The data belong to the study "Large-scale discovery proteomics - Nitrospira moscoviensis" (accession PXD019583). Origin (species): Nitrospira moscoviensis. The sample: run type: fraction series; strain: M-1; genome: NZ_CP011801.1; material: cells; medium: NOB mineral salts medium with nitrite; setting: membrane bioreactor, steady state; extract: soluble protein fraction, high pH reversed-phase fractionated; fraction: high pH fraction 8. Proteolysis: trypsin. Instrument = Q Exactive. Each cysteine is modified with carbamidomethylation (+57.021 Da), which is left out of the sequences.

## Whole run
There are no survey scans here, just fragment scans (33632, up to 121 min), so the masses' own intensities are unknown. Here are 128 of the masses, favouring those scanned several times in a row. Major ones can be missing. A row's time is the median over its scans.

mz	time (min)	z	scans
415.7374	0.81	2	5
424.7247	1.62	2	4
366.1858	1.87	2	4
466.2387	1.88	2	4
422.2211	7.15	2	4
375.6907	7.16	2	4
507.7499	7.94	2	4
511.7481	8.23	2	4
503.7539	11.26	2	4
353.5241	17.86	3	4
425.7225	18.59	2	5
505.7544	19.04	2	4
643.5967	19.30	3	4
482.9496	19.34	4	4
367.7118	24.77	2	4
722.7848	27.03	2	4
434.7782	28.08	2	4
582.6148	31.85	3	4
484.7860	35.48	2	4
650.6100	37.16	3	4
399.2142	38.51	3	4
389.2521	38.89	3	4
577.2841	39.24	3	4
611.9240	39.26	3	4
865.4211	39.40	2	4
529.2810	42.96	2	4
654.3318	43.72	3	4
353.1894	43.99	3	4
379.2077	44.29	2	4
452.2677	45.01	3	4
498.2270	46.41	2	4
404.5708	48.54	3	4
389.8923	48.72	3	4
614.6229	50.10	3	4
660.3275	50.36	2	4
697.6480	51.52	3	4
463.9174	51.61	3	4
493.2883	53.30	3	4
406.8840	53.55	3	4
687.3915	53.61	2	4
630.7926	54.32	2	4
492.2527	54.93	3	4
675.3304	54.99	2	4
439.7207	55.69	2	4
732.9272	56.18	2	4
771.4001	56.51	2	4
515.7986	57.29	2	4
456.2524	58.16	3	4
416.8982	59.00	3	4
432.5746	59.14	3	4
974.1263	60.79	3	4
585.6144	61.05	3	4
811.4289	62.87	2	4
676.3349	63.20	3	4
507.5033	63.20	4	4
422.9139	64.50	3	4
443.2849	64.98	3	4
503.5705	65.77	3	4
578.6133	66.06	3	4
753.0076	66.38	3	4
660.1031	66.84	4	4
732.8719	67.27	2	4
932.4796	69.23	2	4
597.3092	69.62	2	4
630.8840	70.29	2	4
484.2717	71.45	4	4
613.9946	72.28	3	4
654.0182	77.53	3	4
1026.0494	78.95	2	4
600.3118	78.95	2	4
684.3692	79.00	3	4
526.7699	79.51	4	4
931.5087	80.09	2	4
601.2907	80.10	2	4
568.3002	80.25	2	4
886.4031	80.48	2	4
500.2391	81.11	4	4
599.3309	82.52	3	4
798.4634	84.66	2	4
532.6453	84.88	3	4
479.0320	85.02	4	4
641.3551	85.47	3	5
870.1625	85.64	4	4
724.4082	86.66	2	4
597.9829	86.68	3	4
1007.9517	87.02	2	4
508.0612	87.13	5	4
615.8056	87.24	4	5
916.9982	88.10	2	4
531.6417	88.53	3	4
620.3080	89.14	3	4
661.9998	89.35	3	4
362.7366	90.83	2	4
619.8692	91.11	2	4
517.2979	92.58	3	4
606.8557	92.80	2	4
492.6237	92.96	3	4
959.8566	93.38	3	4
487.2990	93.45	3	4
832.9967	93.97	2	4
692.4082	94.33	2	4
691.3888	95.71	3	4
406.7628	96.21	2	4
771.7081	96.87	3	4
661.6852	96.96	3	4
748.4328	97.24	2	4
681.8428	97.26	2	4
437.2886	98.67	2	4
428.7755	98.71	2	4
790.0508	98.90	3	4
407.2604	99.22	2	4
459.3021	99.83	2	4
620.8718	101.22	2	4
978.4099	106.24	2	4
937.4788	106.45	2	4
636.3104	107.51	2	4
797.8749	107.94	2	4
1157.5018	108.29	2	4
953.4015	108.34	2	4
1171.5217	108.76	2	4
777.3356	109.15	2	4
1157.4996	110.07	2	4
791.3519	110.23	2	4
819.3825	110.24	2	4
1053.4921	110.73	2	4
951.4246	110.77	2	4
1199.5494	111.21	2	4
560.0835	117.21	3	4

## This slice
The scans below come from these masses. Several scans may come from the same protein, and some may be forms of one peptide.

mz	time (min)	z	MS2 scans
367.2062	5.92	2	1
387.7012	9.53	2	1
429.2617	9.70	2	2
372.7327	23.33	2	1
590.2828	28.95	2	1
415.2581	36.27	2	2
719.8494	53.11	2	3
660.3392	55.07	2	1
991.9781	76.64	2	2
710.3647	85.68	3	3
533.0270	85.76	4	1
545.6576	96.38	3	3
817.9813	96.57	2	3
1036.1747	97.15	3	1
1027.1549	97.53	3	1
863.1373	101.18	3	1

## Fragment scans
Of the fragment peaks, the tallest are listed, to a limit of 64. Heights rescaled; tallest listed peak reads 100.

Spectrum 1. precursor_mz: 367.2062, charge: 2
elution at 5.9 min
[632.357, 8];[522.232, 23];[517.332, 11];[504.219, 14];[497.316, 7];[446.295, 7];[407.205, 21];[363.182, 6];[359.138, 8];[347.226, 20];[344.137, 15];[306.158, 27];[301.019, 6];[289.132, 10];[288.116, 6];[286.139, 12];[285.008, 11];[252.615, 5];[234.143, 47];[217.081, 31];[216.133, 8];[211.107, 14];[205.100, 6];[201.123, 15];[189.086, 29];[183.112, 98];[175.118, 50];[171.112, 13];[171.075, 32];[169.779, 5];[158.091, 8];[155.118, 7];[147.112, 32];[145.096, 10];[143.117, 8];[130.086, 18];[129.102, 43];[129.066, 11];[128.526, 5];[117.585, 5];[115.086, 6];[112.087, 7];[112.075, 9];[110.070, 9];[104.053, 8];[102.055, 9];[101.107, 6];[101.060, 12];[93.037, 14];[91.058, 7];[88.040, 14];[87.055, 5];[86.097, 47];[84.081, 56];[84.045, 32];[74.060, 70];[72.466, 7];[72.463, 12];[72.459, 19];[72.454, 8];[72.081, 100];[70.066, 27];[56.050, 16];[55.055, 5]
Interpreted peaks: imm. V (72.08), a1 (74.06), imm. K-NH3 (84.08), imm. L/I (86.10), imm. D (88.04), imm. K (101.11), y1-H2O (129.10), y1-NH3 (130.09), y1 (147.11), a2 (189.09), y2-H2O (216.13), b2 (217.08), y2 (234.14), int. DAV (286.14), b3 (288.12), y3 (347.23), y4 (446.30), y5 (517.33), y6 (632.36)
Ranking:
1) TDAVLSK: high
From: Multidrug efflux system protein (NITMOv2_0025, A0A0K2G6J6)

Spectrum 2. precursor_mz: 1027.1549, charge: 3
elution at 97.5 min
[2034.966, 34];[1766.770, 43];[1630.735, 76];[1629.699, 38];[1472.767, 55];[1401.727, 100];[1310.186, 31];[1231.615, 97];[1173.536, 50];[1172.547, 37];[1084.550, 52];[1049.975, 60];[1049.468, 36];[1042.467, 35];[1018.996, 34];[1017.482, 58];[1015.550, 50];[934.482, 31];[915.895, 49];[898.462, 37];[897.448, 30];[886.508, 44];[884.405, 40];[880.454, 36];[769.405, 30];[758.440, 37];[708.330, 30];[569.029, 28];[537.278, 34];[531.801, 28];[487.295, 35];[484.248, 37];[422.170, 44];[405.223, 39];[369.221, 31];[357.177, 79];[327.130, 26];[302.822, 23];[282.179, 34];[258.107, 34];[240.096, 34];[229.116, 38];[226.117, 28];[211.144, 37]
Interpreted peaks: b2 (229.12), b3 (357.18), y4 (537.28), y7 (897.45), y16++ (915.90), y19++ (1049.47), y19++ 13C (1049.98), y10 (1172.55)
Ranking:
1) VEQYFLSIPAVHSTDAM(ox)SGMNFVFNTR at M+2: fairly high
From: Multidrug efflux system protein (NITMOv2_0025, A0A0K2G6J6)

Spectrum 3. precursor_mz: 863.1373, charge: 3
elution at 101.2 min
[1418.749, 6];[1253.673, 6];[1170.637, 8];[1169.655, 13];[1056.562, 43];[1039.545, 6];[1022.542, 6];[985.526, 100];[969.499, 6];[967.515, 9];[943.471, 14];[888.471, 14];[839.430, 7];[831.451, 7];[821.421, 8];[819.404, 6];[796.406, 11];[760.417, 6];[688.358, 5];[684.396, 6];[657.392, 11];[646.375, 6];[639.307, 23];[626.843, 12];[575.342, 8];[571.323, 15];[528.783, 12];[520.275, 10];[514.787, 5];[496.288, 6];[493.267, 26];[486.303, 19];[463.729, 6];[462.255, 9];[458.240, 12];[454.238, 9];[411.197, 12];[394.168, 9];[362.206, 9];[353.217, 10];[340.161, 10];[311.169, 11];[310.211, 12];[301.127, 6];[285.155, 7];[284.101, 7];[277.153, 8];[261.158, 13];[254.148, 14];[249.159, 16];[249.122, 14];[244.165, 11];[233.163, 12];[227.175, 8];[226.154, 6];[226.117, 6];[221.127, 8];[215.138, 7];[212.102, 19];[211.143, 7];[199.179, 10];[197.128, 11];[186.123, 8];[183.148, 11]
Interpreted peaks: int. GK (186.12), int. IT-H2O (197.13), int. LI-CO (199.18), int. PN (212.10), int. IT (215.14), int. TF-CO (221.13), int. APG (226.12), int. KP (226.15), int. LI (227.18), int. FL-CO (233.16), int. TF (249.12), int. FL (261.16), b2-NH3 (284.10), b2 (301.13), int. PNV (311.17), int. PGAN (340.16), int. ITF (362.21), int. PGANA (411.20), int. PNVF (458.24), y4 (462.26), b8-NH3++ (463.73), y10++ (493.27), b9-NH3++ (520.28), b9++ (528.78), int. PNVFL (571.32), y5 (575.34), b11-H2O++ (626.84), y6 (646.38), y7 (760.42), b7 (796.41), y8 (831.45), y9 (888.47), b8 (943.47), y10-H2O (967.52), y10 (985.53), b9-NH3 (1039.55), b9 (1056.56), b10 (1169.66), b11-NH3 (1253.67)
Ranking:
1) WNGKPNVFLITFLAPGANALDTVK at M+1: high
From: Multidrug efflux system protein (NITMOv2_0025, A0A0K2G6J6)

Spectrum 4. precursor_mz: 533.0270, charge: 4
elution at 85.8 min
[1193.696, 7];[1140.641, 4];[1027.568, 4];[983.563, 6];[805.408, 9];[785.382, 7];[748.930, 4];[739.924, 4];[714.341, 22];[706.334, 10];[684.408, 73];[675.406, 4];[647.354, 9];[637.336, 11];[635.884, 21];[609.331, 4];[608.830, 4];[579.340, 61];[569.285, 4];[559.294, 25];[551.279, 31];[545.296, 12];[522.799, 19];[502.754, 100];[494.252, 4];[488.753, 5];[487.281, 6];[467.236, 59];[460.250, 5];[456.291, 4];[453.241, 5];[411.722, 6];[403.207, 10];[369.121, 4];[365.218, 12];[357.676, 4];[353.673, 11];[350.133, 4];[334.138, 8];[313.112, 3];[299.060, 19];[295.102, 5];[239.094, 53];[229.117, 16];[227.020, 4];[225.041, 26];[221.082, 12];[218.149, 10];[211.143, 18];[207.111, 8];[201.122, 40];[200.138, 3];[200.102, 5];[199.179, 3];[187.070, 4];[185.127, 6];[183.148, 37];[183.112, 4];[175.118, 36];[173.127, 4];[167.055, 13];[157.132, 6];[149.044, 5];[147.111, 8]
Interpreted peaks: y1 (147.11), int. AL-CO (157.13), y3++ (183.11), int. AL (185.13), int. GE (187.07), int. QA (200.10), y2-H2O (200.14), y2-NH3 (201.12), y2 (218.15), int. GEF (334.14), int. YGE (350.13), b5++ (353.67), y6++ (357.68), y3 (365.22), b6++ (403.21), b7++ (467.24), y4 (494.25), b8++ (502.75), y5 (551.28), b9++ (559.29), b4 (569.29), b10++ (608.83), b10++ 13C (609.33), b11++ (637.34), b5 (706.33), y6 (714.34), y7 (785.38), b6 (805.41)
Ranking:
1) RPWEHVQALVGAAYGEFAK: high
From: Multidrug efflux system protein (NITMOv2_0025, A0A0K2G6J6)

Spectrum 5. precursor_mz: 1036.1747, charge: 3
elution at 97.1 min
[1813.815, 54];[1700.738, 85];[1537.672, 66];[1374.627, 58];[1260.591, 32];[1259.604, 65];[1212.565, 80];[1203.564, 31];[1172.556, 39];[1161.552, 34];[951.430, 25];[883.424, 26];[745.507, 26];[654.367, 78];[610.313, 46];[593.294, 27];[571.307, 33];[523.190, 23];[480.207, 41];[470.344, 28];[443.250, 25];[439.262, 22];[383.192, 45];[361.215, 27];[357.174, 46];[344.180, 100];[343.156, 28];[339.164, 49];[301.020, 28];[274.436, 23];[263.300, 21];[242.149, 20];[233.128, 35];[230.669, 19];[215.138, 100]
Interpreted peaks: b2 (215.14), int. QL (242.15), int. EVQ-H2O (339.16), b3 (344.18), int. EVQ (357.17), y3 (361.22), int. PGID (383.19), b4 (443.25), b5 (571.31), int. PGIDNL (610.31), y6 (654.37), y8 (883.42), y11 (1172.56), y22-NH3++ (1203.56), y12 (1259.60), y13 (1374.63), y14 (1537.67), y15 (1700.74), y16 (1813.82)
Ranking:
1) TIEVQLPGIDNLLYYDSTSTNDGHVSVR: fairly high
From: Multidrug efflux system protein (NITMOv2_0025, A0A0K2G6J6)

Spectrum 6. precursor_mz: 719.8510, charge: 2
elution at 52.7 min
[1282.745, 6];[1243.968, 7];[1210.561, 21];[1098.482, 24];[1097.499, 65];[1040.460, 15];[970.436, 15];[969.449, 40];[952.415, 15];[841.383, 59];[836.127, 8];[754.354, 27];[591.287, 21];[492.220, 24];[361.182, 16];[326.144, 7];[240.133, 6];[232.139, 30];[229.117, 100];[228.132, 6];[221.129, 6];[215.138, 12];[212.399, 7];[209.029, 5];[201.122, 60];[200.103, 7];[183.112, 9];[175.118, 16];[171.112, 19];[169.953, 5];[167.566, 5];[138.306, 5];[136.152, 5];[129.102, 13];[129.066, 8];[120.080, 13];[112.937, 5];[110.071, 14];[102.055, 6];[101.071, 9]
Interpreted peaks: imm. Q (101.07), imm. E (102.06), int. GA (129.07), int. LG (171.11), y1 (175.12), int. AQ (200.10), a2 (201.12), b2 (229.12), y2 (232.14), y3 (361.18), y4 (492.22), y5 (591.29), y6 (754.35), y7 (841.38), y8-NH3 (952.42), y8 (969.45), y10 (1097.50)
Ranking:
1) VELGAQSYVMEGR: high
From: Multidrug efflux system protein (NITMOv2_0025, A0A0K2G6J6)

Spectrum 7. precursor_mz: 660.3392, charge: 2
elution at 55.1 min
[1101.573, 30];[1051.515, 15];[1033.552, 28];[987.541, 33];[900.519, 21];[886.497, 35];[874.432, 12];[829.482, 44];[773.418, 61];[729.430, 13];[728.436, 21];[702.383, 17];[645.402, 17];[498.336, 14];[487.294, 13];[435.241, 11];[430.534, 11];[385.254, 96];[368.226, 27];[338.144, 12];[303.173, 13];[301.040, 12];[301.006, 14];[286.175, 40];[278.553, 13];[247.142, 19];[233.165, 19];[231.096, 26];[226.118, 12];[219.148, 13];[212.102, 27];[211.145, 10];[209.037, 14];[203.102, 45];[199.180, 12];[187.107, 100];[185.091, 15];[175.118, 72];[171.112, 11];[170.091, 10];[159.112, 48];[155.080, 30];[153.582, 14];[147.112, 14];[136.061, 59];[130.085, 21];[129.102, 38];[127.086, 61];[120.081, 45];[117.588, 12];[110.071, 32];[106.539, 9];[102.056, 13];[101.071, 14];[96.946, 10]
Interpreted peaks: imm. F (120.08), a2 (127.09), b2 (155.08), y1 (175.12), b4-H2O (338.14), y3-NH3 (368.23), y3 (385.25), y4 (498.34), y5 (645.40), y6-CH4SO (728.44), y7-CH4SO (829.48), y8-CH4SO (900.52)
Ranking:
1) GPNSATM(ox)FIPLR: fairly high
From: Multidrug efflux system protein (NITMOv2_0025, A0A0K2G6J6)
Looks chimeric with: SVVFIANTAIQR [z=2] - b2 (187.11), b3 (286.18), y2 (303.17), y4 (487.29), y6 (702.38), y7 (773.42)

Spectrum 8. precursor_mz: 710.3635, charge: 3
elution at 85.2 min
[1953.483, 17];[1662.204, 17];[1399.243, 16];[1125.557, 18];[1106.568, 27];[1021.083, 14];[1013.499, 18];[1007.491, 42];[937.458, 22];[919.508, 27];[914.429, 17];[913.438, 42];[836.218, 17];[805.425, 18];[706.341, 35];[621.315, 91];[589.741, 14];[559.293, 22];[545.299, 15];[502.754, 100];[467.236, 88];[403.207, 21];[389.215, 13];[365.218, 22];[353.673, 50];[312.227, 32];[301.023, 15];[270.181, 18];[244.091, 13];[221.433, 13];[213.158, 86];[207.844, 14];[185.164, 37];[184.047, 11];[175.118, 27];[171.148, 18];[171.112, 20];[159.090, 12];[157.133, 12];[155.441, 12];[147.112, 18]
The same neutral mass as scan 4, in a different charge state. The peaks in common include that scan's b5, b5++, b6++, b7++, b8++, b9++, y1 and y3.
Interpreted peaks: y1 (147.11), imm. W (159.09), int. LVG (270.18), b5++ (353.67), y3 (365.22), b6++ (403.21), b7++ (467.24), b8++ (502.75), b9++ (559.29), b5 (706.34), y9 (913.44)
Ranking:
1) RPWEHVQALVGAAYGEFAK: fairly high
From: Multidrug efflux system protein (NITMOv2_0025, A0A0K2G6J6)
Looks chimeric with: VLVVAISDPFMAR [z=2] - y1 (175.12), b2 (213.16), b3 (312.23), y5 (621.32), y9 (1007.49), y10 (1106.57)

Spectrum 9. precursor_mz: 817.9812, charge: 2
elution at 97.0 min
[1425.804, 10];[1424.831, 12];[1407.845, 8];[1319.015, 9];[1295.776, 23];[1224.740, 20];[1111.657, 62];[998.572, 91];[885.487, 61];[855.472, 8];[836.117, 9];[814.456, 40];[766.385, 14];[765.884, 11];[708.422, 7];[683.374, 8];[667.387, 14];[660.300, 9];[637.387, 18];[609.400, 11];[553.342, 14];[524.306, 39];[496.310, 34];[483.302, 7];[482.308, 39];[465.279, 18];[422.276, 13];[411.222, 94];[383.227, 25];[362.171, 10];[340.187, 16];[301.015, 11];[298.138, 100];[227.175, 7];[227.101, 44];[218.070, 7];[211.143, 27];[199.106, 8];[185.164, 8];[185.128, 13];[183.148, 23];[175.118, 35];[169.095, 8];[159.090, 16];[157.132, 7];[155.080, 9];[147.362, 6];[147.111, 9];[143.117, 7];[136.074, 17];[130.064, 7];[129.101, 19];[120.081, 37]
Interpreted peaks: imm. F (120.08), int. AL-CO (157.13), int. AP (169.10), y1 (175.12), a2 (183.15), int. AL (185.13), int. PE-CO (199.11), b2 (211.14), int. PE (227.10), int. LI (227.18), int. PEA (298.14), b3 (340.19), a4 (383.23), b4 (411.22), y4-NH3 (465.28), y4 (482.31), a5 (496.31), b5 (524.31), y5 (553.34), b6 (637.39), y6 (667.39), y7 (814.46), y8 (885.49), y9 (998.57), y10 (1111.66), y11 (1224.74), y12 (1295.78), y13 (1424.83)
Ranking:
1) IPEALILAFNAPPIR: high
From: Multidrug efflux system protein (NITMOv2_0025, A0A0K2G6J6)

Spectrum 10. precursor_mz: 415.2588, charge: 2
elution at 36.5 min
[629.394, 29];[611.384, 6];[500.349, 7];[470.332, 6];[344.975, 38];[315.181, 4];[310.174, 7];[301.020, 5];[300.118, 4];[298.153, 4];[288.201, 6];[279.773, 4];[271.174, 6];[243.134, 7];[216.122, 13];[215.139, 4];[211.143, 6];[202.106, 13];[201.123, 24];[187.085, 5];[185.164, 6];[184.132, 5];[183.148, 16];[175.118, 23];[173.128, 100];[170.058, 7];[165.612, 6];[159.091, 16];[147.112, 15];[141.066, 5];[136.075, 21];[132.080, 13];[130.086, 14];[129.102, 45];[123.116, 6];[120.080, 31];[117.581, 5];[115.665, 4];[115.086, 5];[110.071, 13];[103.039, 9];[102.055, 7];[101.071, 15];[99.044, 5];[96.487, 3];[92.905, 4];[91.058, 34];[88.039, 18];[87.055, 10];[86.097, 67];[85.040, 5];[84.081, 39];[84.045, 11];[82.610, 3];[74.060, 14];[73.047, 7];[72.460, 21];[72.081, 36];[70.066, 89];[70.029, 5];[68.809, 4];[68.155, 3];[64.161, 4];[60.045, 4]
Interpreted peaks: imm. V (72.08), a1 (74.06), imm. E-H2O (84.05), imm. L/I (86.10), imm. E (102.06), a2 (173.13), y1 (175.12), b2 (201.12), y2-NH3 (271.17), y2 (288.20), y4 (500.35), y5-H2O (611.38), y5 (629.39)
Ranking:
1) TVELVIR: fairly high
From: Multidrug efflux system protein (NITMOv2_0025, A0A0K2G6J6)

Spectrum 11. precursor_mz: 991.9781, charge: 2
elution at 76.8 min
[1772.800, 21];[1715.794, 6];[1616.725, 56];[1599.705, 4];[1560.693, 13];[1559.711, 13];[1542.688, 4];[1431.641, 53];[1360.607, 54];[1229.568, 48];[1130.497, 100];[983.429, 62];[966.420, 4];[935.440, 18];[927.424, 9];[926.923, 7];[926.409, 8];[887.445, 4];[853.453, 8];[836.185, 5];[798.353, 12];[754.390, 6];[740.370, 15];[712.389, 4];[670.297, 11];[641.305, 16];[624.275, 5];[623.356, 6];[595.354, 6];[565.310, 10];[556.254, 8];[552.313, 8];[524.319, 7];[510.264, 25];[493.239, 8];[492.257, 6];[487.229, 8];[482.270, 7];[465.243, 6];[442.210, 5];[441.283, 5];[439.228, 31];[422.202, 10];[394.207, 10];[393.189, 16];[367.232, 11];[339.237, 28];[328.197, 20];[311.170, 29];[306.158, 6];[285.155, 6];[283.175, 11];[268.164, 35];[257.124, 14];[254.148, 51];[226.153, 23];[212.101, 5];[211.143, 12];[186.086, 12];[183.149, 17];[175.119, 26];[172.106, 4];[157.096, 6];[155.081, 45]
Interpreted peaks: int. PG (155.08), int. GV (157.10), y1 (175.12), a2 (183.15), int. GQ (186.09), b2 (211.14), int. PGV (254.15), int. QQ (257.12), b3 (268.16), int. VGQ (285.16), y2 (306.16), int. PGVG (311.17), a4 (339.24), b4 (367.23), y3 (393.19), int. PGVGQ (439.23), int. PGVGQA (510.26), a6 (524.32), b6 (552.31), y4 (556.25), a7 (595.35), b7 (623.36), y5 (670.30), b8 (754.39), y6 (798.35), b9 (853.45), y7 (926.41), y17-NH3++ (926.92), y17-NH3++ 13C (927.42), y17++ (935.44), y8-NH3 (966.42), y8 (983.43), y9 (1130.50), y10 (1229.57), y11 (1360.61), y12 (1431.64), y13-NH3 (1542.69), y13 (1559.71), y14-NH3 (1599.71), y14 (1616.73), y15 (1715.79), y16 (1772.80)
Ranking:
1) IPGVGQAMVFGQQNYSMR: high
From: Multidrug efflux system protein (NITMOv2_0025, A0A0K2G6J6)

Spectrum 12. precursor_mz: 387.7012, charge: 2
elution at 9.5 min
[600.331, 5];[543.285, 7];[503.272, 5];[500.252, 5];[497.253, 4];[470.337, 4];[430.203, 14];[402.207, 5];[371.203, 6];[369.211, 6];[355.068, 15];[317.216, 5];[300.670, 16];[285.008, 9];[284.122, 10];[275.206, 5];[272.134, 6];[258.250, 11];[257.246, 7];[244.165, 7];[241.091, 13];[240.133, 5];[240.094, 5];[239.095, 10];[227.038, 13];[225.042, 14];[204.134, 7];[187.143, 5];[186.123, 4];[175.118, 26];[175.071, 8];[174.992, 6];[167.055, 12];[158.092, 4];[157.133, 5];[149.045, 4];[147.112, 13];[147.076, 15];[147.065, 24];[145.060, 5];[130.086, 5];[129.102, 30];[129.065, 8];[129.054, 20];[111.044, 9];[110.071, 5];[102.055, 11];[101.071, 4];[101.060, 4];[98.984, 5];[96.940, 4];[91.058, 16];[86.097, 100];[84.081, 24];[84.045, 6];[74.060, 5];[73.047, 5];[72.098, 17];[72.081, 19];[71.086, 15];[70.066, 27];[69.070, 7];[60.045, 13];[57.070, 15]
Interpreted peaks: a1 (60.05), imm. P (70.07), imm. K-NH3 (84.08), imm. L/I (86.10), y1-H2O (129.10), y1-NH3 (130.09), a2 (147.08), y1 (147.11), b2 (175.07), y2-H2O (186.12), y2 (204.13), int. PAD (284.12), y6++ (300.67), y3 (317.22), y6 (600.33)
Ranking:
1) SSPADIGK: high
From: Multidrug efflux system protein (NITMOv2_0025, A0A0K2G6J6)

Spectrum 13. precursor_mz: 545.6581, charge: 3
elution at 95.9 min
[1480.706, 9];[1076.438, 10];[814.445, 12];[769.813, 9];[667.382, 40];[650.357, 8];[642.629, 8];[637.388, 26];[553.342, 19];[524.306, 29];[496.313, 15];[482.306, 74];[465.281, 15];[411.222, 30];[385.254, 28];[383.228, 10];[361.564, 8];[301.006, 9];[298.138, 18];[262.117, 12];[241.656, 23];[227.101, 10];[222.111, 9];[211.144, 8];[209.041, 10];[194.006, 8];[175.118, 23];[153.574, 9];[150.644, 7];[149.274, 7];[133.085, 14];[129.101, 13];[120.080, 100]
The same neutral mass as scan 9, in a different charge state. Recurring here: that scan's b4, b5, b6, y1, y4, y5, y6 and y7.
Interpreted peaks: imm. F (120.08), y1 (175.12), b2 (211.14), int. PE (227.10), y4++ (241.66), int. FN (262.12), int. PEA (298.14), a4 (383.23), y3 (385.25), b4 (411.22), y4-NH3 (465.28), y4 (482.31), a5 (496.31), b5 (524.31), y5 (553.34), b6 (637.39), y6-NH3 (650.36), y6 (667.38), y7 (814.45)
Ranking:
1) IPEALILAFNAPPIR: high
From: Multidrug efflux system protein (NITMOv2_0025, A0A0K2G6J6)

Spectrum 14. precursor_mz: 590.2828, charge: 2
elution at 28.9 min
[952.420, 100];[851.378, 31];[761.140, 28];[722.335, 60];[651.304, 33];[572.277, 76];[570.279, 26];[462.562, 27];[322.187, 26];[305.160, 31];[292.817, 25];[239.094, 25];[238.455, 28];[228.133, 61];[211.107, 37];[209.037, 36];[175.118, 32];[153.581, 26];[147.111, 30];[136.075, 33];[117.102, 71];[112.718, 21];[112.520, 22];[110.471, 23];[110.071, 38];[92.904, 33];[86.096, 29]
Interpreted peaks: y1 (175.12), b2-NH3 (211.11), b2 (228.13), y2-NH3 (305.16), y2 (322.19), y5 (651.30), y6 (722.34), y7 (851.38), y8 (952.42)
Ranking:
1) VQTEAEAEFR: high
From: Multidrug efflux system protein (NITMOv2_0025, A0A0K2G6J6)

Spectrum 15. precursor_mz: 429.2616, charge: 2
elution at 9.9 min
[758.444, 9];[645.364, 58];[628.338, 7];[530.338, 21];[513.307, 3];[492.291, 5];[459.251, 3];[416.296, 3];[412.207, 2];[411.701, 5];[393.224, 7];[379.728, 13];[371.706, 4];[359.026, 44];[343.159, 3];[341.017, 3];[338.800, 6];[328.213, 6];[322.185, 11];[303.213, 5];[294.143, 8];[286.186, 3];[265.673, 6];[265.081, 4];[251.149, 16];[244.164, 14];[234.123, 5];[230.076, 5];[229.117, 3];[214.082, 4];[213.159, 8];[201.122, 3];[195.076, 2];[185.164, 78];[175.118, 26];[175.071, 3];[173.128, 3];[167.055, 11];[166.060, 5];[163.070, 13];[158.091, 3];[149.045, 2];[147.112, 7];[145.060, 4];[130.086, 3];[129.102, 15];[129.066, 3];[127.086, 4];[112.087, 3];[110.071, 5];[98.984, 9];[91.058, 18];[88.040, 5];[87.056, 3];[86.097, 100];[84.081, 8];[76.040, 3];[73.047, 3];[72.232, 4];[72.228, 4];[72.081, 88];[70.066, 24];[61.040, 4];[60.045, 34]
Interpreted peaks: imm. V (72.08), imm. K-NH3 (84.08), imm. L/I (86.10), imm. N (87.06), imm. D (88.04), imm. R-NH3 (112.09), y1-NH3 (158.09), y1 (175.12), a2 (185.16), int. ID-CO (201.12), b2 (213.16), int. ID (229.12), int. DN (230.08), y4++ (265.67), y2-NH3 (286.19), y2 (303.21), int. IDN (343.16), y6++ (379.73), y3 (416.30), y4-NH3 (513.31), y4 (530.34), y5-NH3 (628.34), y5 (645.36), y6 (758.44)
Ranking:
1) VIDNLKR: high
From: Multidrug efflux system protein (NITMOv2_0025, A0A0K2G6J6)

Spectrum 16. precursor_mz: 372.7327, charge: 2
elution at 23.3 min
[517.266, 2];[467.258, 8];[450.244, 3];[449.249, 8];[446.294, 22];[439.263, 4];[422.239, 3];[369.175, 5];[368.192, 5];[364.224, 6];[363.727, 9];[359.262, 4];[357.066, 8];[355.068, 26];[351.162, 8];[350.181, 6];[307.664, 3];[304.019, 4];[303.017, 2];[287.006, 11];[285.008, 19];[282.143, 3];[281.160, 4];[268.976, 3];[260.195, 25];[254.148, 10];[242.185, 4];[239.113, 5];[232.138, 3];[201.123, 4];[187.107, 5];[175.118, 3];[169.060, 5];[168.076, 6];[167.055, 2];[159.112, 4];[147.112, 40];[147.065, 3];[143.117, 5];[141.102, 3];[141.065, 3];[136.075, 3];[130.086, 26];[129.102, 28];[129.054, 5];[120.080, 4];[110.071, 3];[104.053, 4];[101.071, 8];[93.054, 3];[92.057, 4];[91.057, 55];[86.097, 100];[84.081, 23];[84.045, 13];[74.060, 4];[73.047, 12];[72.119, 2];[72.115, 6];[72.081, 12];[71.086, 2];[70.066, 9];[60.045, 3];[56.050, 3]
Interpreted peaks: imm. S (60.05), imm. V (72.08), imm. Q-NH3 (84.05), imm. K-NH3 (84.08), imm. L/I (86.10), a1 (101.07), y1-H2O (129.10), y1-NH3 (130.09), y1 (147.11), int. SV-CO (159.11), b2-H2O (168.08), b2-NH3 (169.06), int. SV (187.11), int. IS (201.12), y2-H2O (242.19), y2 (260.20), b3-H2O (281.16), b3-NH3 (282.14), y3 (359.26), prec-H2O++ (363.73), prec-NH3++ (364.22), b4-H2O (368.19), b4-NH3 (369.18), y4 (446.29), b5-H2O (467.26)
Ranking:
1) QGISVLK: high
From: Multidrug efflux system protein (NITMOv2_0025, A0A0K2G6J6)

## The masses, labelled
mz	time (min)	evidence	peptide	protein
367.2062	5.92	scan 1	TDAVLSK	Multidrug efflux system protein (A0A0K2G6J6)
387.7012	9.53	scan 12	SSPADIGK	Multidrug efflux system protein (A0A0K2G6J6)
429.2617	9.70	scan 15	VIDNLKR	Multidrug efflux system protein (A0A0K2G6J6)
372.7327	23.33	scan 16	QGISVLK	Multidrug efflux system protein (A0A0K2G6J6)
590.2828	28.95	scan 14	VQTEAEAEFR	Multidrug efflux system protein (A0A0K2G6J6)
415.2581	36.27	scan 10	TVELVIR	Multidrug efflux system protein (A0A0K2G6J6)
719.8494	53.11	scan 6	VELGAQSYVMEGR	Multidrug efflux system protein (A0A0K2G6J6)
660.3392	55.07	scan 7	GPNSATM(ox)FIPLR	Multidrug efflux system protein (A0A0K2G6J6)
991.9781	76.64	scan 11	IPGVGQAMVFGQQNYSMR	Multidrug efflux system protein (A0A0K2G6J6)
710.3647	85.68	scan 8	RPWEHVQALVGAAYGEFAK	Multidrug efflux system protein (A0A0K2G6J6)
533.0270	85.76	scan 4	RPWEHVQALVGAAYGEFAK	Multidrug efflux system protein (A0A0K2G6J6)
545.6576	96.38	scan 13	IPEALILAFNAPPIR	Multidrug efflux system protein (A0A0K2G6J6)
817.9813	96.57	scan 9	IPEALILAFNAPPIR	Multidrug efflux system protein (A0A0K2G6J6)
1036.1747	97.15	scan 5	TIEVQLPGIDNLLYYDSTSTNDGHVSVR	Multidrug efflux system protein (A0A0K2G6J6)
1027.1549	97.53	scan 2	VEQYFLSIPAVHSTDAM(ox)SGMNFVFNTR at M+2	Multidrug efflux system protein (A0A0K2G6J6)
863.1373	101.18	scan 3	WNGKPNVFLITFLAPGANALDTVK at M+1	Multidrug efflux system protein (A0A0K2G6J6)

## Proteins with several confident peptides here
- Scans 1, 2, 3, 4, 5, 6, 7, 8, 9, 10, 11, 12, 13, 14, 15 and 16: 14 peptides of Multidrug efflux system protein (NITMOv2_0025, A0A0K2G6J6). These scans cover residues 65-92, 126-132, 163-187, 270-306, 528-534, 585-630, 636-669 and 767-784 of its 1084 residues.